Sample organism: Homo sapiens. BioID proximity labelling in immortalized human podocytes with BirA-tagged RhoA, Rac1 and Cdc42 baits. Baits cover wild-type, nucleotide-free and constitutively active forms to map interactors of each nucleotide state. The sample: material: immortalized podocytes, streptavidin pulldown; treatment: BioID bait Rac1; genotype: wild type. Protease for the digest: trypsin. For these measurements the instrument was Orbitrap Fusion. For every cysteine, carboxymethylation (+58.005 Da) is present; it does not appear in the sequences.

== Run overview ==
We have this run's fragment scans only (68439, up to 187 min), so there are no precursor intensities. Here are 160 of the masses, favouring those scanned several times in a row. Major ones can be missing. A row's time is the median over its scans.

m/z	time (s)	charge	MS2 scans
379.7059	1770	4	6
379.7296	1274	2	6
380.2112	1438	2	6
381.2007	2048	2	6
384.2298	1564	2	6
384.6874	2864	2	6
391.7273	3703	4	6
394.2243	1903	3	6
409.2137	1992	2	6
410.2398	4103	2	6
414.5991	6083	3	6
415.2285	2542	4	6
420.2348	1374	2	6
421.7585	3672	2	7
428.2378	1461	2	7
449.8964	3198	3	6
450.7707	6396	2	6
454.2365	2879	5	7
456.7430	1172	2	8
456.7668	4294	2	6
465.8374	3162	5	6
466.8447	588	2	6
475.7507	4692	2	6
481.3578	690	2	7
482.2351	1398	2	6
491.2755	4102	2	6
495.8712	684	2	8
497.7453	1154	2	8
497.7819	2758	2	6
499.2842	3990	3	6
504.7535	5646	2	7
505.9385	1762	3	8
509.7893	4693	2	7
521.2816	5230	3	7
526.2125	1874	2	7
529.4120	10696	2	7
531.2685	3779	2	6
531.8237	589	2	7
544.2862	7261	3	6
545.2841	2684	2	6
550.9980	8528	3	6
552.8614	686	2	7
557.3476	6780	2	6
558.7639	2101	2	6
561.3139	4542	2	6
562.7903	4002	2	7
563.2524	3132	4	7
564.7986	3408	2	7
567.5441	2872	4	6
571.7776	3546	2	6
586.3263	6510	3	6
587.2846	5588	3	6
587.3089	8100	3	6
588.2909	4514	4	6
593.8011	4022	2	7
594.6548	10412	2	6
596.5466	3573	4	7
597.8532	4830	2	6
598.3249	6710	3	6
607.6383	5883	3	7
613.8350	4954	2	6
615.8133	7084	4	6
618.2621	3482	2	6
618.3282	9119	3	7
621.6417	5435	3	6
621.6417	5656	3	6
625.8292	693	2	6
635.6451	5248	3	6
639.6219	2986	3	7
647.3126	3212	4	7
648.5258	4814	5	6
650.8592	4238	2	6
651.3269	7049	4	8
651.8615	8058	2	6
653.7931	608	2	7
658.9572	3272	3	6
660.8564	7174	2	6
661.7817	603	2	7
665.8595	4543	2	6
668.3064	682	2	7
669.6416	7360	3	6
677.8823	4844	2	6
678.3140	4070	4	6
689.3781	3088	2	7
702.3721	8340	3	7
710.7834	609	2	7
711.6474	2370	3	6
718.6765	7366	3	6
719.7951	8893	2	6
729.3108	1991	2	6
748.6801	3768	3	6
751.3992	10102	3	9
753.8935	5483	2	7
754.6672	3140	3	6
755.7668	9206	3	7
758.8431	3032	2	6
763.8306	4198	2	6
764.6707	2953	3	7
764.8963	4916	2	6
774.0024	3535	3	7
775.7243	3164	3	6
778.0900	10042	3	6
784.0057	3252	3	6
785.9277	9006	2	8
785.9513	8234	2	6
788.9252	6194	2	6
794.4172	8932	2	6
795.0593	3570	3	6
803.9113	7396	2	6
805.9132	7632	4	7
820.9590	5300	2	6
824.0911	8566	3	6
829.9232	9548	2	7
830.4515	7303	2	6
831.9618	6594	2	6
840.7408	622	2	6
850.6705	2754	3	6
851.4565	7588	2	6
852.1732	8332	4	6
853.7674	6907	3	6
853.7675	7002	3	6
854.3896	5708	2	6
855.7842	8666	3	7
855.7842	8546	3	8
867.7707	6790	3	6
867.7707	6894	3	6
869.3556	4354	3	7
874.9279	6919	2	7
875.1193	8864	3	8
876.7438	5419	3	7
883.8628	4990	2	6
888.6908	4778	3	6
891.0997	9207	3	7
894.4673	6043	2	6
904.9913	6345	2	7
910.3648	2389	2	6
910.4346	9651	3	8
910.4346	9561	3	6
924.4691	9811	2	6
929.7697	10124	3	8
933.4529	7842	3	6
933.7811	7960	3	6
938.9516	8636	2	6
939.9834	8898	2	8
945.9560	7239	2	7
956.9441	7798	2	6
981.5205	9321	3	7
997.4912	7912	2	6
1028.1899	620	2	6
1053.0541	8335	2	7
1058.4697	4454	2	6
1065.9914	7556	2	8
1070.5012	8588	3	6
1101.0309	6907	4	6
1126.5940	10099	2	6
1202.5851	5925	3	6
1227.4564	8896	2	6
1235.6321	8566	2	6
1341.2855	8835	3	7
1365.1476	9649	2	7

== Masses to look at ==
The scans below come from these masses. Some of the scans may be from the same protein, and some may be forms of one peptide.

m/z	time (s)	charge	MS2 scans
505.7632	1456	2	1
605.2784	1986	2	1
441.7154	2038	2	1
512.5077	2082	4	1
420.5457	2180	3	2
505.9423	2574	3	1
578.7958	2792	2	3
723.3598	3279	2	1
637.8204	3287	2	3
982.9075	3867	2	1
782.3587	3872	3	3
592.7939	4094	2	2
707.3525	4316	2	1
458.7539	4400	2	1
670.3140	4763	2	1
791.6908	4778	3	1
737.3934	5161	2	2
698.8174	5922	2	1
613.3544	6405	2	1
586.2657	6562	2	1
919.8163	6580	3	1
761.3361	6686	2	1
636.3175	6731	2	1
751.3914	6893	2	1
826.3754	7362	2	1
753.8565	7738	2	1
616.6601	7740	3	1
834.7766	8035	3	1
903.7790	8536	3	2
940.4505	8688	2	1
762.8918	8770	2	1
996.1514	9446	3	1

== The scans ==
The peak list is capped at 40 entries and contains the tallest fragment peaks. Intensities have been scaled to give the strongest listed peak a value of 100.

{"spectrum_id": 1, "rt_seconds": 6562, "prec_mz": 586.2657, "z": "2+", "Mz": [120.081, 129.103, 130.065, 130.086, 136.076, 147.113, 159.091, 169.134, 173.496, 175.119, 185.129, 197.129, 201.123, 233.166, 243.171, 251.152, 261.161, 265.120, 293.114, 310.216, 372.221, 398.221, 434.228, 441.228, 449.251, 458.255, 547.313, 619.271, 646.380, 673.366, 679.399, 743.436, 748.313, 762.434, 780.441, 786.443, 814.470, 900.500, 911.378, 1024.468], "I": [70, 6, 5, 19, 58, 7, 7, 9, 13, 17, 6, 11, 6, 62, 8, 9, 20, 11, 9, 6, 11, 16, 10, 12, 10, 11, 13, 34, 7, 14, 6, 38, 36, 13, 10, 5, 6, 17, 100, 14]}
Rank 1: FLYECPWR - very strong, 99%
From: Pyruvate carboxylase, mitochondrial (PC, P11498)
Interpreted peaks: 120.081 (immonium F), 136.076 (immonium Y), 159.091 (immonium W), 175.119 (y1), 233.166 (a2), 261.161 (b2), 265.120 (internal YE-CO), 293.114 (internal YE), 441.228 (y3-NH3), 458.255 (y3), 619.271 (y4), 748.313 (y5), 911.378 (y6), 1024.468 (y7)
Likely co-fragmented peptide: IHFPLATYAPVISAEK/3 at m/z 586.33, with 147.113 (y1), 251.152 (b2), 398.221 (b3), 434.228 (y4), 547.313 (y5), 646.380 (y6), 679.399 (b6), 743.436 (y7), 780.441 (b7), 814.470 (y8)

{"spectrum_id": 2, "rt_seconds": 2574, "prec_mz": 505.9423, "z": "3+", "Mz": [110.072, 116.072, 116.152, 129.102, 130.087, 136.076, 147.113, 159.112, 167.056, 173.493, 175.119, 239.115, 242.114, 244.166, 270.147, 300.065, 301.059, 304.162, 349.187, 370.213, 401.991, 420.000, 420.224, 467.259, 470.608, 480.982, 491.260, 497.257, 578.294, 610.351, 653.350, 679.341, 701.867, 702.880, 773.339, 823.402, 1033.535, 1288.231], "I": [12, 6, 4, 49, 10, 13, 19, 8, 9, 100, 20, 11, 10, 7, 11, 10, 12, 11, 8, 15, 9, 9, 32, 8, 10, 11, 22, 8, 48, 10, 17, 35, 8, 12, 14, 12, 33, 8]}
Rank 1: LPGSKPASVTSAASSR - very strong, 99%
From: Ubiquitin carboxyl-terminal hydrolase 31 (USP31, Q70CQ4)
Interpreted peaks: 175.119 (y1), 242.114 (internal PGS), 349.187 (y3), 370.213 (internal PGSK), 420.224 (y4), 491.260 (y5), 578.294 (y6), 653.350 (y14²⁺), 679.341 (y7), 701.867 (y15²⁺), 1033.535 (y11)

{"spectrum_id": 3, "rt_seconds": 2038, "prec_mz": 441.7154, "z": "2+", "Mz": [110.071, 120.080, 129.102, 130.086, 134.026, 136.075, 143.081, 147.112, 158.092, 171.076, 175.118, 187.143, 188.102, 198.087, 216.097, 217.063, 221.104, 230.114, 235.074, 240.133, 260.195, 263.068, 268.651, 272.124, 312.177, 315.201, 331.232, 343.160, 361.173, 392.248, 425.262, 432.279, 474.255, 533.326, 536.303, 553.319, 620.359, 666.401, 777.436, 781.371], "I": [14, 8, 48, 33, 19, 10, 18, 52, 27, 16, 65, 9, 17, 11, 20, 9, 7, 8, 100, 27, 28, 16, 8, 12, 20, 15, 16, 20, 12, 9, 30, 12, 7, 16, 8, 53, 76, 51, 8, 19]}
Rank 1: TCSTTALK - very strong, 99%
From: Heterochromatin protein 1-binding protein 3 (HP1BP3, Q5SSJ5)
Interpreted peaks: 129.102 (y1-H2O), 130.086 (y1-NH3), 147.112 (y1), 235.074 (a2), 260.195 (y2), 263.068 (b2), 331.232 (y3), 361.173 (internal STTA), 432.279 (y4), 533.326 (y5), 620.359 (y6), 781.371 (y7)

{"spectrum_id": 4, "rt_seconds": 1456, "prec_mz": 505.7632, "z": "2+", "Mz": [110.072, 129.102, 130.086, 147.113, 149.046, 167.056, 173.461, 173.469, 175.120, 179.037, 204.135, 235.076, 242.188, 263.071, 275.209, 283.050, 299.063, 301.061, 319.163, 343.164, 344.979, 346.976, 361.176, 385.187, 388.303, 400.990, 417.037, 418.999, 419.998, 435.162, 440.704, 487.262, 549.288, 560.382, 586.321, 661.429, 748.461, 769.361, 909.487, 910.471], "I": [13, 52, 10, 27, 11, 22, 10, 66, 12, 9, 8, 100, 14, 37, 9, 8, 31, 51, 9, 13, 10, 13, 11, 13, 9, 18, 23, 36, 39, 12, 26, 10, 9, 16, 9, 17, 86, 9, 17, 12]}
Against scan 3, the neutral mass is about 128.10 Da heavier. Recurring here: scan 3's b2 and y1. Shifted by that mass: scan 3's y4 to 560.382 (y5 here), y5 to 661.429 (y6 here), y6 to 748.461 (y7 here), y7 to 909.487 (y8 here).
Rank 1: TCSTTALKK - very strong, 99%
From: Heterochromatin protein 1-binding protein 3 (HP1BP3, Q5SSJ5)
Interpreted peaks: 129.102 (y1-H2O), 130.086 (y1-NH3), 147.113 (y1), 235.076 (a2), 263.071 (b2), 275.209 (y2), 361.176 (internal STTA), 560.382 (y5), 661.429 (y6), 748.461 (y7), 909.487 (y8)

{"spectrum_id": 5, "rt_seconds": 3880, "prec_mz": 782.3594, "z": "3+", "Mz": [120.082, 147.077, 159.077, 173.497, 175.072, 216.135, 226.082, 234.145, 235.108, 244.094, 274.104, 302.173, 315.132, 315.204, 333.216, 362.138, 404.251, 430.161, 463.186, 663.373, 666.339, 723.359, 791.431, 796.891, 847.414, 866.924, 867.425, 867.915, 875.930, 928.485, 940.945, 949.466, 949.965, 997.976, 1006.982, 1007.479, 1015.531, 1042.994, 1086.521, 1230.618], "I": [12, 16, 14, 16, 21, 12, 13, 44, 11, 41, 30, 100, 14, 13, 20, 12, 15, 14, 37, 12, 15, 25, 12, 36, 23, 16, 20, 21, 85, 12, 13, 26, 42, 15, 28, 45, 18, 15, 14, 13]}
Rank 1: SSSADFGTFNTSQSHQTASAVSK - very strong, 99%
From: Arf-GAP domain and FG repeat-containing protein 1 (AGFG1, P52594)
Interpreted peaks: 120.082 (immonium F), 147.077 (a2), 159.077 (internal SA), 175.072 (b2), 216.135 (y2-H2O), 234.145 (y2), 244.094 (b3-H2O), 274.104 (internal SAD), 315.132 (b4-H2O), 315.204 (y3-H2O), 333.216 (y3), 404.251 (y4), 430.161 (b5-H2O), 663.373 (y7), 666.339 (y13²⁺), 723.359 (y14²⁺), 791.431 (y8), 796.891 (y15²⁺), 847.414 (y16²⁺), 866.924 (y17-H2O²⁺), 867.425 (y17-NH3²⁺), 875.930 (y17²⁺), 928.485 (y9), 940.945 (y18-NH3²⁺), 949.466 (y18²⁺), 949.965 (y18²⁺ 13C), 997.976 (y19-H2O²⁺), 1006.982 (y19²⁺), 1007.479 (y19²⁺ 13C), 1015.531 (y10), 1230.618 (y12)

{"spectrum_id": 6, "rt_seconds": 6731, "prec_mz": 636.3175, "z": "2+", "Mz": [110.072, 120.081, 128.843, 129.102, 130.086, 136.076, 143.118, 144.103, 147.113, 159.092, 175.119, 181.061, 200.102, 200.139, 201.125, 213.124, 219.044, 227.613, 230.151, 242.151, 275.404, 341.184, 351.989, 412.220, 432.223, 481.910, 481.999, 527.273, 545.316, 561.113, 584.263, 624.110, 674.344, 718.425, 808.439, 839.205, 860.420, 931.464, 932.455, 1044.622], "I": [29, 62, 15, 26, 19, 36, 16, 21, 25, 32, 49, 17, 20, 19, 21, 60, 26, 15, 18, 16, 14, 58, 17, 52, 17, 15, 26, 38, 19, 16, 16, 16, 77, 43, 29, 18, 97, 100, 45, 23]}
Rank 1: (fo)-LAQAWFNTHR - strong, 90%
From: PAT complex subunit CCDC47 (CCDC47, Q96A33)
Interpreted peaks: 110.072 (immonium H), 120.081 (immonium F), 159.092 (immonium W), 175.119 (y1), 200.102 (internal AQ), 213.124 (b2), 341.184 (b3), 412.220 (b4), 527.273 (y4), 674.344 (y5), 860.420 (y6), 931.464 (y7)

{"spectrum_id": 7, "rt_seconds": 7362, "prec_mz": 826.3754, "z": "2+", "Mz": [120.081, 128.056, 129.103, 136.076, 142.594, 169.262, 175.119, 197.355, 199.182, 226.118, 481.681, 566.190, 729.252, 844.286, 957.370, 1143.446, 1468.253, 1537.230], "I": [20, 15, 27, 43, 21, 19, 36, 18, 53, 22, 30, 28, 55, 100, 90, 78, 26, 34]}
Rank 1: LLGPQWLDYDCDR - very strong, 99%
From: MTOR-associated protein MEAK7 (MEAK7, Q6P9B6)
Interpreted peaks: 136.076 (immonium Y), 175.119 (y1), 199.182 (a2), 226.118 (internal PQ), 566.190 (y4), 729.252 (y5), 844.286 (y6), 957.370 (y7), 1143.446 (y8)

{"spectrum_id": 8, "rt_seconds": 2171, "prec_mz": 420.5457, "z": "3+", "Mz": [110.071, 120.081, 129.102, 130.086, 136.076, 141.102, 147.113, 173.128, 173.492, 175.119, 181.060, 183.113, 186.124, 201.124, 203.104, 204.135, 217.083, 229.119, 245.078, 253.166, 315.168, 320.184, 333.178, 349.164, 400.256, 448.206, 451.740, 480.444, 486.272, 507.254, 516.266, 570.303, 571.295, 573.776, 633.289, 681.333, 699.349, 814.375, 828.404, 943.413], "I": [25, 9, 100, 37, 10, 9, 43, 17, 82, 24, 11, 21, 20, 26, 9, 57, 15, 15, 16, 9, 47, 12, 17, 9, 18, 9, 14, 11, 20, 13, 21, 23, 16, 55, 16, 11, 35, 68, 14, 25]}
Rank 1: LDELRGQDEGK - very strong, 99%
From: Surfeit locus protein 6 (SURF6, O75683)
Interpreted peaks: 129.102 (y1-H2O), 130.086 (y1-NH3), 147.113 (y1), 186.124 (y2-H2O), 201.124 (a2), 204.135 (y2), 229.119 (b2), 315.168 (y3-H2O), 333.178 (y3), 448.206 (y4), 451.740 (y8²⁺), 507.254 (y9-H2O²⁺), 516.266 (y9²⁺), 573.776 (y10²⁺), 633.289 (y6)

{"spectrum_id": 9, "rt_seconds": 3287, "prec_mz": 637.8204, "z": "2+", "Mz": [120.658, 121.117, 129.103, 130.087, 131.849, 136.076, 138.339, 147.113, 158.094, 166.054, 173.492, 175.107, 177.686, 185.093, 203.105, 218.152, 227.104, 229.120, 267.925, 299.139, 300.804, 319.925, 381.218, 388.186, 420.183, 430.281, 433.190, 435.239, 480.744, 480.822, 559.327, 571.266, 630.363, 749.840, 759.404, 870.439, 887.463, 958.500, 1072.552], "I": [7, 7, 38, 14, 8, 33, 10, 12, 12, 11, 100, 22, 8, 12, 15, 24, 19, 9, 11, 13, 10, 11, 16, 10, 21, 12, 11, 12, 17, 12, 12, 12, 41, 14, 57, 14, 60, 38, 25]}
Rank 1: TTNAQEAEAAIR - very strong, 99%
From: Synaptojanin-2 (SYNJ2, O15056)
Interpreted peaks: 158.094 (y1-NH3), 175.107 (a2), 185.093 (b2-H2O), 203.105 (b2), 299.139 (b3-H2O), 388.186 (b4), 430.281 (y4), 435.239 (y8-H2O²⁺), 559.327 (y5), 630.363 (y6), 759.404 (y7), 870.439 (y8-NH3), 887.463 (y8), 958.500 (y9), 1072.552 (y10)

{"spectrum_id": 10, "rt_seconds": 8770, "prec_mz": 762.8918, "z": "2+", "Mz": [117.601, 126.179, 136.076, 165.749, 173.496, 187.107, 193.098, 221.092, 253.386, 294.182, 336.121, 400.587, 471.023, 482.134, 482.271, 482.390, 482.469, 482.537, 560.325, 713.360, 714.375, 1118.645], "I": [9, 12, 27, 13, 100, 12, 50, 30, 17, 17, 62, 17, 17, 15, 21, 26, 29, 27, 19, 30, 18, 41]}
Rank 1: GYDAPLCNLLLFK - strong, 90%
From: Long-chain-fatty-acid--CoA ligase 4 (ACSL4, O60488)
Interpreted peaks: 136.076 (immonium Y), 193.098 (a2), 221.092 (b2), 294.182 (y2), 336.121 (b3), 1118.645 (y9)

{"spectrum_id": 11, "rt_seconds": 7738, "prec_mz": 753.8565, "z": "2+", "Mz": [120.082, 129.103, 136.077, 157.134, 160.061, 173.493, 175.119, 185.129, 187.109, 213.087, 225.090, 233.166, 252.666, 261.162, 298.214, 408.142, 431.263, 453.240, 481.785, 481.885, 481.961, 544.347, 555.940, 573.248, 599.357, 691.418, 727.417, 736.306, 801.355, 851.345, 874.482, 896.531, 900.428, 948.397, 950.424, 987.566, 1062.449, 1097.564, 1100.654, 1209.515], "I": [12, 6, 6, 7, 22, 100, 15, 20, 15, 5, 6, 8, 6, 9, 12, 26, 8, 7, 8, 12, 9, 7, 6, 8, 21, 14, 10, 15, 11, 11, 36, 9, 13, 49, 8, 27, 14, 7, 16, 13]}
Rank 1: LALFNPDVCWDR - very strong, 99%
From: Cytochrome c oxidase subunit NDUFA4 (NDUFA4, O00483)
Interpreted peaks: 120.082 (immonium F), 157.134 (a2), 175.119 (y1), 185.129 (b2), 298.214 (b3), 736.306 (y5), 851.345 (y6), 948.397 (y7), 1062.449 (y8), 1209.515 (y9)

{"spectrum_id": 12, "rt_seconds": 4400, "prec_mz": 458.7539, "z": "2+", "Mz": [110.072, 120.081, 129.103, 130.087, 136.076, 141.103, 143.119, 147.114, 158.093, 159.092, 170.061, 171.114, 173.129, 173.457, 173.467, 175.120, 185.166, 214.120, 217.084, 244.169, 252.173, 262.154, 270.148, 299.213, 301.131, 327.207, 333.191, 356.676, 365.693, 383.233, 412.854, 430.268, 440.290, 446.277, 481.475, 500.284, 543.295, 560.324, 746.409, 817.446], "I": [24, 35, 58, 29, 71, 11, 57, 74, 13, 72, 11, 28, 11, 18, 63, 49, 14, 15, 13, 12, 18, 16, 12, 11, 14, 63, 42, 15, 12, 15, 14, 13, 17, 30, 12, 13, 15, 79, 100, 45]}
Rank 1: VAWNLASR - very strong, 99%
From: PH and SEC7 domain-containing protein 4 (PSD4, Q8NDX1)
Interpreted peaks: 143.119 (a2), 158.093 (y1-NH3), 159.092 (immonium W), 171.114 (b2), 175.120 (y1), 262.154 (y2), 301.131 (internal WN), 333.191 (y3), 446.277 (y4), 543.295 (y5-NH3), 560.324 (y5), 746.409 (y6), 817.446 (y7)

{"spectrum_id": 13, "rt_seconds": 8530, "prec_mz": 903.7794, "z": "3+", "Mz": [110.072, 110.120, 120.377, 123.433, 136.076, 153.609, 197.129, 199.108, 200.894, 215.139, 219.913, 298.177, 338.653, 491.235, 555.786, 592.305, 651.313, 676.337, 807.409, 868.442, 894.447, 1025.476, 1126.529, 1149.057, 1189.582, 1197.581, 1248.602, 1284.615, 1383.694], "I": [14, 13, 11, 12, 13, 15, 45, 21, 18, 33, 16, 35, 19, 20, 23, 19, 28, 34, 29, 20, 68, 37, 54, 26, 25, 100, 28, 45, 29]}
Rank 1: LTTPTYGDLNHLVSATMSGVTTCLR - strong, 90%
From: Tubulin beta-4B chain (TUBB4B, P68371) (or a close relative)
Interpreted peaks: 110.072 (immonium H), 136.076 (immonium Y), 197.129 (b2-H2O), 199.108 (internal TP), 215.139 (b2), 298.177 (b3-H2O), 651.313 (y5), 807.409 (y7), 894.447 (y8), 1025.476 (y9), 1126.529 (y10), 1149.057 (y21²⁺), 1197.581 (y11), 1284.615 (y12), 1383.694 (y13)

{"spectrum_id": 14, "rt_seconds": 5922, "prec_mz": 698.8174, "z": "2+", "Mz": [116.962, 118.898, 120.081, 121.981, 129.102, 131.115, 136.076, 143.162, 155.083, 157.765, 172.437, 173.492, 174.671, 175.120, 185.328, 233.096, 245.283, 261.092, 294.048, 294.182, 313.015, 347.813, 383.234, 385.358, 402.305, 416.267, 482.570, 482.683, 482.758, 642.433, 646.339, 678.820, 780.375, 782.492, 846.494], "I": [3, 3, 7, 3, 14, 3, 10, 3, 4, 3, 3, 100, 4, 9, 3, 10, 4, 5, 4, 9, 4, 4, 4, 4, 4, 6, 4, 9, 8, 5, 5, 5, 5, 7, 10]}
Rank 1: VCCEGM(ox)LIQLR - very strong, 99%
From: PAT complex subunit CCDC47 (CCDC47, Q96A33)
Interpreted peaks: 175.120 (y1), 233.096 (a2), 261.092 (b2), 416.267 (y3), 642.433 (y5), 782.492 (y7-CH4SO), 846.494 (y7)

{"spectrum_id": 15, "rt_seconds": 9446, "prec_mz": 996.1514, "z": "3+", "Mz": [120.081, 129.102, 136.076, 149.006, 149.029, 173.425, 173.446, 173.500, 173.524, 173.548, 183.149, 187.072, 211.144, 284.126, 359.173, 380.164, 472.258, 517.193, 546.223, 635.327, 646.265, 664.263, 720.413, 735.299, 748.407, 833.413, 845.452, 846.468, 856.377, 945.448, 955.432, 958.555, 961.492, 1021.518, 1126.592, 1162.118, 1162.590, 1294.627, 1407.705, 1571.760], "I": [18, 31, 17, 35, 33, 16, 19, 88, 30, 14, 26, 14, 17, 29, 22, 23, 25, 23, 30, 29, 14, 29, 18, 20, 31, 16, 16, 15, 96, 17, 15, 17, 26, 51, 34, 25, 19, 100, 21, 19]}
Rank 1: DSGGEAFAPIPFGGIYLPLEVPASQCHR - strong, 90%
From: OTU domain-containing protein 7B (OTUD7B, Q6GQQ9)
Interpreted peaks: 120.081 (immonium F), 136.076 (immonium Y), 183.149 (internal PI-CO), 187.072 (internal GE), 211.144 (internal PI), 359.173 (internal PFGG), 380.164 (y6²⁺), 472.258 (internal PFGGI), 517.193 (b6), 635.327 (internal PFGGIY), 664.263 (b7), 735.299 (b8), 856.377 (y7), 945.448 (b10), 955.432 (y8), 1021.518 (y18²⁺), 1126.592 (y20²⁺), 1162.118 (y21²⁺), 1294.627 (y11), 1407.705 (y12)

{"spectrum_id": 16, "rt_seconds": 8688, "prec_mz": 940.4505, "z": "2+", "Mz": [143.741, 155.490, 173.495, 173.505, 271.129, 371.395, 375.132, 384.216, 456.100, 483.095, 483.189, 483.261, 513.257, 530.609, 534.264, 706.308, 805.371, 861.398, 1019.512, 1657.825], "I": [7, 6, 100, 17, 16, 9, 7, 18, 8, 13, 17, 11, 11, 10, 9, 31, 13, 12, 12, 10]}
Rank 1: (fo)-ELLESNFTLVGDDGTNK - weak, 40% / anything else - weak, 60%
From: PAT complex subunit CCDC47 (CCDC47, Q96A33), if the peptide is right
Interpreted peaks: 271.129 (b2), 384.216 (b3), 513.257 (b4), 706.308 (y7), 805.371 (y8), 861.398 (b7), 1019.512 (y10)

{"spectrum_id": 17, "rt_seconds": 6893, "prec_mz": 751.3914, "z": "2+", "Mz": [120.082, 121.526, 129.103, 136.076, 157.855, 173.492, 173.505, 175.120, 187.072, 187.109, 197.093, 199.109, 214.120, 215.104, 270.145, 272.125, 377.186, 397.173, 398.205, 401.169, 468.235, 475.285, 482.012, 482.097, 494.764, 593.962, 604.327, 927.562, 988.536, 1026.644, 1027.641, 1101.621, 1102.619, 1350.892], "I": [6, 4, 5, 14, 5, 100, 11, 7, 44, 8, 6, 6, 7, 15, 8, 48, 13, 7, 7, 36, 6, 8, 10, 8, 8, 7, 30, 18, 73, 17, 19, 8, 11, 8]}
Rank 1: (fo)-SVGELPSTVESLQK - very weak, 35% / anything else - moderate, 65%
From: Cytoskeleton-associated protein 4 (CKAP4, Q07065), if the peptide is right
Interpreted peaks: 129.103 (y1-H2O), 187.072 (internal GE), 187.109 (a2), 197.093 (b2-H2O), 215.104 (b2), 272.125 (b3), 401.169 (b4), 475.285 (y4), 604.327 (y5), 988.536 (y9), 1101.621 (y10)

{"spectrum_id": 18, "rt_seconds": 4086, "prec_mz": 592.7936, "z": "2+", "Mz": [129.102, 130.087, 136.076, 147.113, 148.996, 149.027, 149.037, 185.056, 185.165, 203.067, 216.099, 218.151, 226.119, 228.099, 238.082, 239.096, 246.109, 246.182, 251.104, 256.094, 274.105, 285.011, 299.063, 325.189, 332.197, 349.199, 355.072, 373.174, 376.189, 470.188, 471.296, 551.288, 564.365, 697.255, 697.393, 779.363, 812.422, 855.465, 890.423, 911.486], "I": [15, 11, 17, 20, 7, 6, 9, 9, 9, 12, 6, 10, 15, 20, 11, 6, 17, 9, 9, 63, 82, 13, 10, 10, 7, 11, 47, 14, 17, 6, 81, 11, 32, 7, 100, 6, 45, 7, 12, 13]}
Rank 1: (fo)-SSAVDPEPQVK - moderate, 75% / S(fo)SAVDPEPQVK - very weak, 10% / SS(fo)AVDPEPQVK - very weak, 10%
Too few site-determining ions to place the modification firmly.
From: Heterochromatin protein 1-binding protein 3 (HP1BP3, Q5SSJ5)
Interpreted peaks (top candidate): 129.102 (y1-H2O), 130.087 (y1-NH3), 147.113 (y1), 185.056 (b2-H2O), 203.067 (b2), 226.119 (internal PQ), 246.109 (a3), 246.182 (y2), 256.094 (b3-H2O), 274.105 (b3), 325.189 (internal PQV), 349.199 (y6²⁺), 373.174 (b4), 470.188 (b5-H2O), 471.296 (y4), 551.288 (internal PEPQV), 697.393 (y6), 812.422 (y7), 911.486 (y8)

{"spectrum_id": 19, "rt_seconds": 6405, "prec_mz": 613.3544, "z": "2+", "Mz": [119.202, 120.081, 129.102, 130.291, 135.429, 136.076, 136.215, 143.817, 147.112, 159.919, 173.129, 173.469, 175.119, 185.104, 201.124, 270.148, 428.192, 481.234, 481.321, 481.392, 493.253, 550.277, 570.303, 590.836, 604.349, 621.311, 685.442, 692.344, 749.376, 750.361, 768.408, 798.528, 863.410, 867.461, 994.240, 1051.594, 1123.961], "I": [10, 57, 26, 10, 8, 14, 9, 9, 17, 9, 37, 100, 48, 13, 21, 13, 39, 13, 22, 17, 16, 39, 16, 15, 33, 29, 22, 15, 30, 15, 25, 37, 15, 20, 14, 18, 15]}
Rank 1: (fo)-RQDLLNVLAR - moderate, 80% / anything else - very weak, 20%
From: PAT complex subunit CCDC47 (CCDC47, Q96A33), if the peptide is right
Interpreted peaks: 175.119 (y1), 185.104 (b1), 428.192 (b3), 604.349 (prec-H2O²⁺), 685.442 (y6), 768.408 (b6), 798.528 (y7), 867.461 (b7), 1051.594 (b9)

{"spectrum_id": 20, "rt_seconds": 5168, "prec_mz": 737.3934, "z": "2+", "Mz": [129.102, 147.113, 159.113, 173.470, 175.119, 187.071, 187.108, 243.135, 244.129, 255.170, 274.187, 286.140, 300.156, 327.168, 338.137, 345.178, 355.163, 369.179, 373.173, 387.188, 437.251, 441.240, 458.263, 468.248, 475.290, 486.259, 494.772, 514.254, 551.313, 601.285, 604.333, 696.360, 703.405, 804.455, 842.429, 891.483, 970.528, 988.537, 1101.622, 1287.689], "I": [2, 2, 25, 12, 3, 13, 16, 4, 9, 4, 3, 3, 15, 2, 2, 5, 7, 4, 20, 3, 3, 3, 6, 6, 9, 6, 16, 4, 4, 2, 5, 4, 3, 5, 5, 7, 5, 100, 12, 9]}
Rank 1: SVGELPSTVESLQK - very strong, 99%
From: Cytoskeleton-associated protein 4 (CKAP4, Q07065)
Interpreted peaks: 129.102 (y1-H2O), 147.113 (y1), 159.113 (a2), 187.071 (internal GE), 187.108 (b2), 243.135 (internal EL), 244.129 (b3), 286.140 (internal VGE), 300.156 (internal GEL), 345.178 (a4), 355.163 (b4-H2O), 373.173 (b4), 458.263 (y4-NH3), 468.248 (b5-H2O), 475.290 (y4), 486.259 (b5), 494.772 (y9²⁺), 514.254 (internal PSTVE), 551.313 (y10²⁺), 601.285 (internal PSTVES), 604.333 (y5), 703.405 (y6), 804.455 (y7), 891.483 (y8), 970.528 (y9-H2O), 988.537 (y9), 1101.622 (y10), 1287.689 (y12)

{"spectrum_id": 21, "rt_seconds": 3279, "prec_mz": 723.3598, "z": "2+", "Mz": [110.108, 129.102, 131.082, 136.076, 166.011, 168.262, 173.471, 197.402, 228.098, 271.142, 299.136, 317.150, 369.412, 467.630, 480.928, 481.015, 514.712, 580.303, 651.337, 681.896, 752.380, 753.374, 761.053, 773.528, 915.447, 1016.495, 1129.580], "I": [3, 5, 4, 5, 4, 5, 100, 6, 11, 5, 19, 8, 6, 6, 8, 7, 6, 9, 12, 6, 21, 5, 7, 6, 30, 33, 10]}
Rank 1: SASALTYTASSTSAK - strong, 90%
From: Ubiquitin carboxyl-terminal hydrolase 31 (USP31, Q70CQ4)
Interpreted peaks: 129.102 (y1-H2O), 131.082 (a2), 136.076 (immonium Y), 228.098 (b3-H2O), 299.136 (b4-H2O), 317.150 (b4), 580.303 (y6), 651.337 (y7), 752.380 (y8), 915.447 (y9), 1016.495 (y10), 1129.580 (y11)

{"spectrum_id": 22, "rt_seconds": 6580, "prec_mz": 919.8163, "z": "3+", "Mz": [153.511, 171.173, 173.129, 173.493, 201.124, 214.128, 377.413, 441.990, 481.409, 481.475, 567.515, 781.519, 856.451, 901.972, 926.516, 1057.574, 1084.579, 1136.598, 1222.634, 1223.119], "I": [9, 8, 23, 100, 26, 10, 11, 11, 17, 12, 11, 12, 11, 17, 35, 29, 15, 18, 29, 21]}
Rank 1: SLLGDSAPTLHLNK(bio)GTPSQSPVVGR - very weak, 35% / anything else - moderate, 65%
From: Arf-GAP domain and FG repeat-containing protein 1 (AGFG1, P52594), if the peptide is right
Interpreted peaks: 173.129 (a2), 201.124 (b2), 901.972 (y15²⁺), 926.516 (y9), 1057.574 (y18²⁺), 1084.579 (y11), 1136.598 (y20²⁺), 1222.634 (y22²⁺)

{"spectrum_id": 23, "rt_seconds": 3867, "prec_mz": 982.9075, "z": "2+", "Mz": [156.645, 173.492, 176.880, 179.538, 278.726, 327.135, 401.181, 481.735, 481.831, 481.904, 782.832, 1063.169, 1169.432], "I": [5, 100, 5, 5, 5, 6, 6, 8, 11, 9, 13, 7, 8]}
Rank 1: SGAGQPLGQAAEESNCCAR - weak, 60% / anything else - weak, 40%
From: Phospholipid scramblase 3 (PLSCR3, Q9NRY6), if the peptide is right
Interpreted peaks: 401.181 (b5), 782.832 (y14²⁺), 1169.432 (y10)

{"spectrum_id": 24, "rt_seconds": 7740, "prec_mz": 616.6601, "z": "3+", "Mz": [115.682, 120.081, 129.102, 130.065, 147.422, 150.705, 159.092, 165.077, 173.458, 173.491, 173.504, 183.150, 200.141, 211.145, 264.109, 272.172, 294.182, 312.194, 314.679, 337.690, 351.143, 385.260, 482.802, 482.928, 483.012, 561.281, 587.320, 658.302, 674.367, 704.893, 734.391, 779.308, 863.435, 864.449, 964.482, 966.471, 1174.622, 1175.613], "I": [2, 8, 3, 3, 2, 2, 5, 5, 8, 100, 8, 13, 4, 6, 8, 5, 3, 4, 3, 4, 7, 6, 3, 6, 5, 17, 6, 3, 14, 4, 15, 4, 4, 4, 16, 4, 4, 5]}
Rank 1: unassigned

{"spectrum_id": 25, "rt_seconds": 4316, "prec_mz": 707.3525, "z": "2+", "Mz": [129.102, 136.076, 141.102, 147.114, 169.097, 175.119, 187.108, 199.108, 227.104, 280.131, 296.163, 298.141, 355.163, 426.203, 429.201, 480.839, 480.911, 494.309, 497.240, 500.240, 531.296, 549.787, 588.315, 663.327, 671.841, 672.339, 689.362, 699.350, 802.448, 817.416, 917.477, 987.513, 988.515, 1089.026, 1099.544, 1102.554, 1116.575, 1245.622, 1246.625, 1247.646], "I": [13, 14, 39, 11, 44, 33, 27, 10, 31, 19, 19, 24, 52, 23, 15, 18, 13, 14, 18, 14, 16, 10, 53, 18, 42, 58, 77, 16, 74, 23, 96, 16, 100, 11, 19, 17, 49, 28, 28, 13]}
Rank 1: APEQADLTGGALDR - very strong, 99%
From: Inactive rhomboid protein 1 (RHBDF1, Q96CC6)
Interpreted peaks: 141.102 (a2), 169.097 (b2), 175.119 (y1), 199.108 (internal PE-CO), 227.104 (internal PE), 280.131 (b3-H2O), 298.141 (b3), 355.163 (internal PEQ), 426.203 (b4), 497.240 (b5), 531.296 (y5), 549.787 (y11-H2O²⁺), 588.315 (y6), 663.327 (y13-NH3²⁺), 671.841 (y13²⁺), 672.339 (y7-NH3), 689.362 (y7), 802.448 (y8), 917.477 (y9), 988.515 (y10), 1099.544 (y11-NH3), 1116.575 (y11), 1245.622 (y12), 1246.625 (y12 13C)

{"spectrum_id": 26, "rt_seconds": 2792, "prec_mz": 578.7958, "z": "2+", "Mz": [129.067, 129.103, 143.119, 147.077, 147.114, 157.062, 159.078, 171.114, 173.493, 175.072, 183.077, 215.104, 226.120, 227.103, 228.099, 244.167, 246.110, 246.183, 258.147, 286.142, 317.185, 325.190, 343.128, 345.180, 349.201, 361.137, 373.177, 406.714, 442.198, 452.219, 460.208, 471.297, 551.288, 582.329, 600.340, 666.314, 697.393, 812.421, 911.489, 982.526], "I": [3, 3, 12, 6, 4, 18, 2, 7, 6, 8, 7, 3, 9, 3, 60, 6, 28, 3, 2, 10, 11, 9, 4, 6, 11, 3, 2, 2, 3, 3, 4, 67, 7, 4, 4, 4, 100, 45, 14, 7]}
Rank 1: SSAVDPEPQVK - very strong, 99%
From: Heterochromatin protein 1-binding protein 3 (HP1BP3, Q5SSJ5)
Interpreted peaks: 129.103 (y1-H2O), 143.119 (internal AV-CO), 147.077 (a2), 147.114 (y1), 157.062 (b2-H2O), 159.078 (internal SA), 171.114 (internal AV), 175.072 (b2), 215.104 (internal VD), 226.120 (internal PQ), 227.103 (internal PE), 228.099 (b3-H2O), 246.110 (b3), 246.183 (y2), 258.147 (internal SAV), 286.142 (internal AVD), 317.185 (a4), 325.190 (internal PQV), 345.180 (b4), 349.201 (y6²⁺), 373.177 (internal SAVD), 406.714 (y7²⁺), 442.198 (b5-H2O), 452.219 (internal PEPQ), 460.208 (b5), 471.297 (y4), 551.288 (internal PEPQV), 582.329 (y5-H2O), 600.340 (y5), 697.393 (y6), 812.421 (y7), 911.489 (y8), 982.526 (y9)

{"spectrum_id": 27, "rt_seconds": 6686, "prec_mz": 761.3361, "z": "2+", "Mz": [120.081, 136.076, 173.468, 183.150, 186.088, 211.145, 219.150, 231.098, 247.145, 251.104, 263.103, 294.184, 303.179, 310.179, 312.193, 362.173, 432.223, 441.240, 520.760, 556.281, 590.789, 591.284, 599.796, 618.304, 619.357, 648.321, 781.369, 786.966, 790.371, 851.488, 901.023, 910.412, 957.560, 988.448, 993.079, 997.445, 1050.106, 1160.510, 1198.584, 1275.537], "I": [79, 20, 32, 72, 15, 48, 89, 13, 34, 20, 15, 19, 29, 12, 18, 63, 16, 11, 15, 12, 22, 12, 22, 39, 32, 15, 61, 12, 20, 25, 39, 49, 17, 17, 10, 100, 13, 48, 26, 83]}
Rank 1: VFDYSEYWEGAR - very strong, 99%
From: Pyruvate carboxylase, mitochondrial (PC, P11498)
Interpreted peaks: 120.081 (immonium F), 136.076 (immonium Y), 219.150 (a2), 247.145 (b2), 251.104 (internal YS), 263.103 (internal FD), 303.179 (y3), 362.173 (b3), 432.223 (y4), 618.304 (y5), 781.369 (y6), 910.412 (y7), 997.445 (y8), 1160.510 (y9), 1275.537 (y10)

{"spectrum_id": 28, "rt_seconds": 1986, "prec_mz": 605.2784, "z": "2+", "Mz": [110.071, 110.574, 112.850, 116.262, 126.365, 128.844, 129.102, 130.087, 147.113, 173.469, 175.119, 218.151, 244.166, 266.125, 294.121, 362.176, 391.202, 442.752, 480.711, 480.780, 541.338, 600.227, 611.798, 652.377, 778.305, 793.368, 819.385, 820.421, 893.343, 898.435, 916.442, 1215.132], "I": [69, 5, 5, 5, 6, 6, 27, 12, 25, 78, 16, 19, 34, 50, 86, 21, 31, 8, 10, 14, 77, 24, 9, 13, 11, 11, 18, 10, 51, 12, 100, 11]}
Rank 1: (fo)-GAHPSGGADDVAK - moderate, 80% / anything else - very weak, 20%
From: Cytoskeleton-associated protein 4 (CKAP4, Q07065), if the peptide is right
Interpreted peaks: 110.071 (immonium H), 129.102 (y1-H2O), 130.087 (y1-NH3), 147.113 (y1), 218.151 (y2), 266.125 (a3), 294.121 (b3), 819.385 (y9), 893.343 (b10), 898.435 (y10-H2O), 916.442 (y10)

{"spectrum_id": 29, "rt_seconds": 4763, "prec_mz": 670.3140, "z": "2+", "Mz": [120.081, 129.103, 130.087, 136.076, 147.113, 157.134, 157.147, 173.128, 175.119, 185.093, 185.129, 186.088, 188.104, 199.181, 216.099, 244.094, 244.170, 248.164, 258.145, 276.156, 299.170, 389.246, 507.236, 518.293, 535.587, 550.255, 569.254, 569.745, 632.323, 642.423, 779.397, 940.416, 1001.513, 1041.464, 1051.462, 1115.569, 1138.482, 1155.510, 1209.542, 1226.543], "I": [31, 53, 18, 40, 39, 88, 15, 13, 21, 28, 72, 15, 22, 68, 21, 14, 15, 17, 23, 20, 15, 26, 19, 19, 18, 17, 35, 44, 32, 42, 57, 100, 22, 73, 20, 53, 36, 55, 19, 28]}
Rank 1: LANTCFNEIEK - very strong, 99%
From: ADP-ribosylation factor GTPase-activating protein 3 (ARFGAP3, Q9NP61)
Interpreted peaks: 120.081 (immonium F), 129.103 (y1-H2O), 130.087 (y1-NH3), 147.113 (y1), 157.134 (a2), 185.129 (b2), 186.088 (internal AN), 188.104 (internal NT-CO), 216.099 (internal NT), 244.094 (internal NE), 258.145 (y2-H2O), 276.156 (y2), 299.170 (b3), 389.246 (y3), 569.254 (y9-H2O²⁺), 569.745 (y9-NH3²⁺), 632.323 (y5), 779.397 (y6), 940.416 (y7), 1041.464 (y8), 1138.482 (y9-NH3), 1155.510 (y9), 1226.543 (y10)

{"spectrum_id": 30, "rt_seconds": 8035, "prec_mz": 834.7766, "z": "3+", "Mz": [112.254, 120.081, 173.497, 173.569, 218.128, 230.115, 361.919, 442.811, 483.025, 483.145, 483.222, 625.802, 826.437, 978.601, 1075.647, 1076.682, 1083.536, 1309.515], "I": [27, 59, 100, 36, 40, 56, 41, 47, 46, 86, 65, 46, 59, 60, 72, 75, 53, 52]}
Rank 1: unassigned

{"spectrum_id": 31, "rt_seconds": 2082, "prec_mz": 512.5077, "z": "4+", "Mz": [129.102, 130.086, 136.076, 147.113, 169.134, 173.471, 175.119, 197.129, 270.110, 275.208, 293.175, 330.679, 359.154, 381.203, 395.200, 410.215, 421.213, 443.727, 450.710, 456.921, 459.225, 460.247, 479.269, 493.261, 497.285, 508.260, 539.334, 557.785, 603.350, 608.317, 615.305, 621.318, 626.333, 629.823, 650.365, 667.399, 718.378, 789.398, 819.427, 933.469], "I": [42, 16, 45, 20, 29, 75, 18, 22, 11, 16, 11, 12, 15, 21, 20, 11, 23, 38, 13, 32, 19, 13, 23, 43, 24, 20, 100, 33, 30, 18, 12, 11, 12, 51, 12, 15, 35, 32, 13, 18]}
Rank 1: RKPDYEPVENTDEAQKK - very strong, 99%
From: ADP-ribosylation factor GTPase-activating protein 3 (ARFGAP3, Q9NP61)
Interpreted peaks: 129.102 (y1-H2O), 130.086 (y1-NH3), 136.076 (immonium Y), 147.113 (y1), 169.134 (internal PV-CO), 197.129 (internal PV), 275.208 (y2), 293.175 (y5-H2O²⁺), 330.679 (b5²⁺), 395.200 (b6²⁺), 410.215 (y7²⁺), 443.727 (b7²⁺), 493.261 (b8²⁺), 497.285 (b4), 508.260 (prec-NH3⁴⁺), 557.785 (b9²⁺), 603.350 (y5), 629.823 (y11²⁺), 718.378 (y6), 789.398 (b6), 819.427 (y7), 933.469 (y8)

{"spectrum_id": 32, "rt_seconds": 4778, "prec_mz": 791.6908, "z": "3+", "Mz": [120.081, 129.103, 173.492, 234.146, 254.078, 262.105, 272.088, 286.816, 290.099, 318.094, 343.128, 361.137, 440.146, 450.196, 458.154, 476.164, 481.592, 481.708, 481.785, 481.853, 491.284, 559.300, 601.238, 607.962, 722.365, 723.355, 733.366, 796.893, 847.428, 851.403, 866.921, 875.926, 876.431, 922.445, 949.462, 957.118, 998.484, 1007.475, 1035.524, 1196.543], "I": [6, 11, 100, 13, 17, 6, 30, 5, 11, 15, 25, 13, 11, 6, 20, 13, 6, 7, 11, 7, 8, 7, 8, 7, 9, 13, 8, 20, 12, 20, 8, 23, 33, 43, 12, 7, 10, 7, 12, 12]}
Rank 1: (fo)-SSSADFGTFNTSQSHQTASAVSK - very weak, 30% / anything else - moderate, 70%
From: Arf-GAP domain and FG repeat-containing protein 1 (AGFG1, P52594), if the peptide is right
Interpreted peaks: 120.081 (immonium F), 129.103 (y1-H2O), 234.146 (y2), 262.105 (a3), 272.088 (b3-H2O), 290.099 (b3), 343.128 (b4-H2O), 361.137 (b4), 458.154 (b5-H2O), 476.164 (b5), 491.284 (y5), 723.355 (y14²⁺), 796.893 (y15²⁺), 866.921 (y17-H2O²⁺), 875.926 (y17²⁺), 876.431 (y17²⁺ 13C), 949.462 (y18²⁺), 998.484 (y10-NH3)

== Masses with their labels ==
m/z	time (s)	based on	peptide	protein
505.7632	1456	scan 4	TCSTTALKK	HP1BP3
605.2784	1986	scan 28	(fo)-GAHPSGGADDVAK (uncertain)	CKAP4, if the peptide is right
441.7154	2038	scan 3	TCSTTALK	HP1BP3
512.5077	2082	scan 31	RKPDYEPVENTDEAQKK	ARFGAP3
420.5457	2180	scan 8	LDELRGQDEGK	SURF6
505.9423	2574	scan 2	LPGSKPASVTSAASSR	USP31
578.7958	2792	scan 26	SSAVDPEPQVK	HP1BP3
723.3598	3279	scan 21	SASALTYTASSTSAK	USP31
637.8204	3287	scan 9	TTNAQEAEAAIR	SYNJ2
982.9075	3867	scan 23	SGAGQPLGQAAEESNCCAR (uncertain)	PLSCR3, if the peptide is right
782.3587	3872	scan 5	SSSADFGTFNTSQSHQTASAVSK	AGFG1
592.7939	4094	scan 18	(fo)-SSAVDPEPQVK (site uncertain)	HP1BP3
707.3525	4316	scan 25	APEQADLTGGALDR	RHBDF1
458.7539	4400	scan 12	VAWNLASR	PSD4
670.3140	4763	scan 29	LANTCFNEIEK	ARFGAP3
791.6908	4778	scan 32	(fo)-SSSADFGTFNTSQSHQTASAVSK (only a guess)	AGFG1, if the peptide is right
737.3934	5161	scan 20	SVGELPSTVESLQK	CKAP4
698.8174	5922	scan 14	VCCEGM(ox)LIQLR	CCDC47
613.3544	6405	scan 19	(fo)-RQDLLNVLAR (uncertain)	CCDC47, if the peptide is right
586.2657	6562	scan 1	FLYECPWR	PC
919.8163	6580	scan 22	SLLGDSAPTLHLNK(bio)GTPSQSPVVGR (only a guess)	AGFG1, if the peptide is right
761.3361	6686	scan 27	VFDYSEYWEGAR	PC
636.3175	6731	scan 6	(fo)-LAQAWFNTHR	CCDC47
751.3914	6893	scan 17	(fo)-SVGELPSTVESLQK (only a guess)	CKAP4, if the peptide is right
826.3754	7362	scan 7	LLGPQWLDYDCDR	MEAK7
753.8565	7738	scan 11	LALFNPDVCWDR	NDUFA4
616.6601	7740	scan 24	unknown	-
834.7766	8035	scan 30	unknown	-
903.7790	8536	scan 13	LTTPTYGDLNHLVSATMSGVTTCLR	TUBB4B (or a close relative)
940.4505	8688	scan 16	(fo)-ELLESNFTLVGDDGTNK (only a guess)	CCDC47, if the peptide is right
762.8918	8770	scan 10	GYDAPLCNLLLFK	ACSL4
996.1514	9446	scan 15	DSGGEAFAPIPFGGIYLPLEVPASQCHR	OTUD7B

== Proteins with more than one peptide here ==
- Scans 1 and 27: 2 peptides of Pyruvate carboxylase, mitochondrial (PC, P11498). These scans cover residues 618-625 and 831-842 of its 1178 residues.
- Scans 2 and 21: 2 peptides of Ubiquitin carboxyl-terminal hydrolase 31 (USP31, Q70CQ4). These scans cover residues 793-808 and 1117-1131 of its 1352 residues.
- Scans 3, 4, 18 and 26: 3 peptides of Heterochromatin protein 1-binding protein 3 (HP1BP3, Q5SSJ5). These scans cover residues 248-258 and 358-366 of its 553 residues.
- Scans 6 and 14: 2 peptides of PAT complex subunit CCDC47 (CCDC47, Q96A33). These scans cover residues 163-172 and 213-223 of its 483 residues. Scans 16 and 19 may belong here too.
- Scans 29 and 31: 2 peptides of ADP-ribosylation factor GTPase-activating protein 3 (ARFGAP3, Q9NP61). These scans cover residues 237-247 and 404-420 of its 516 residues.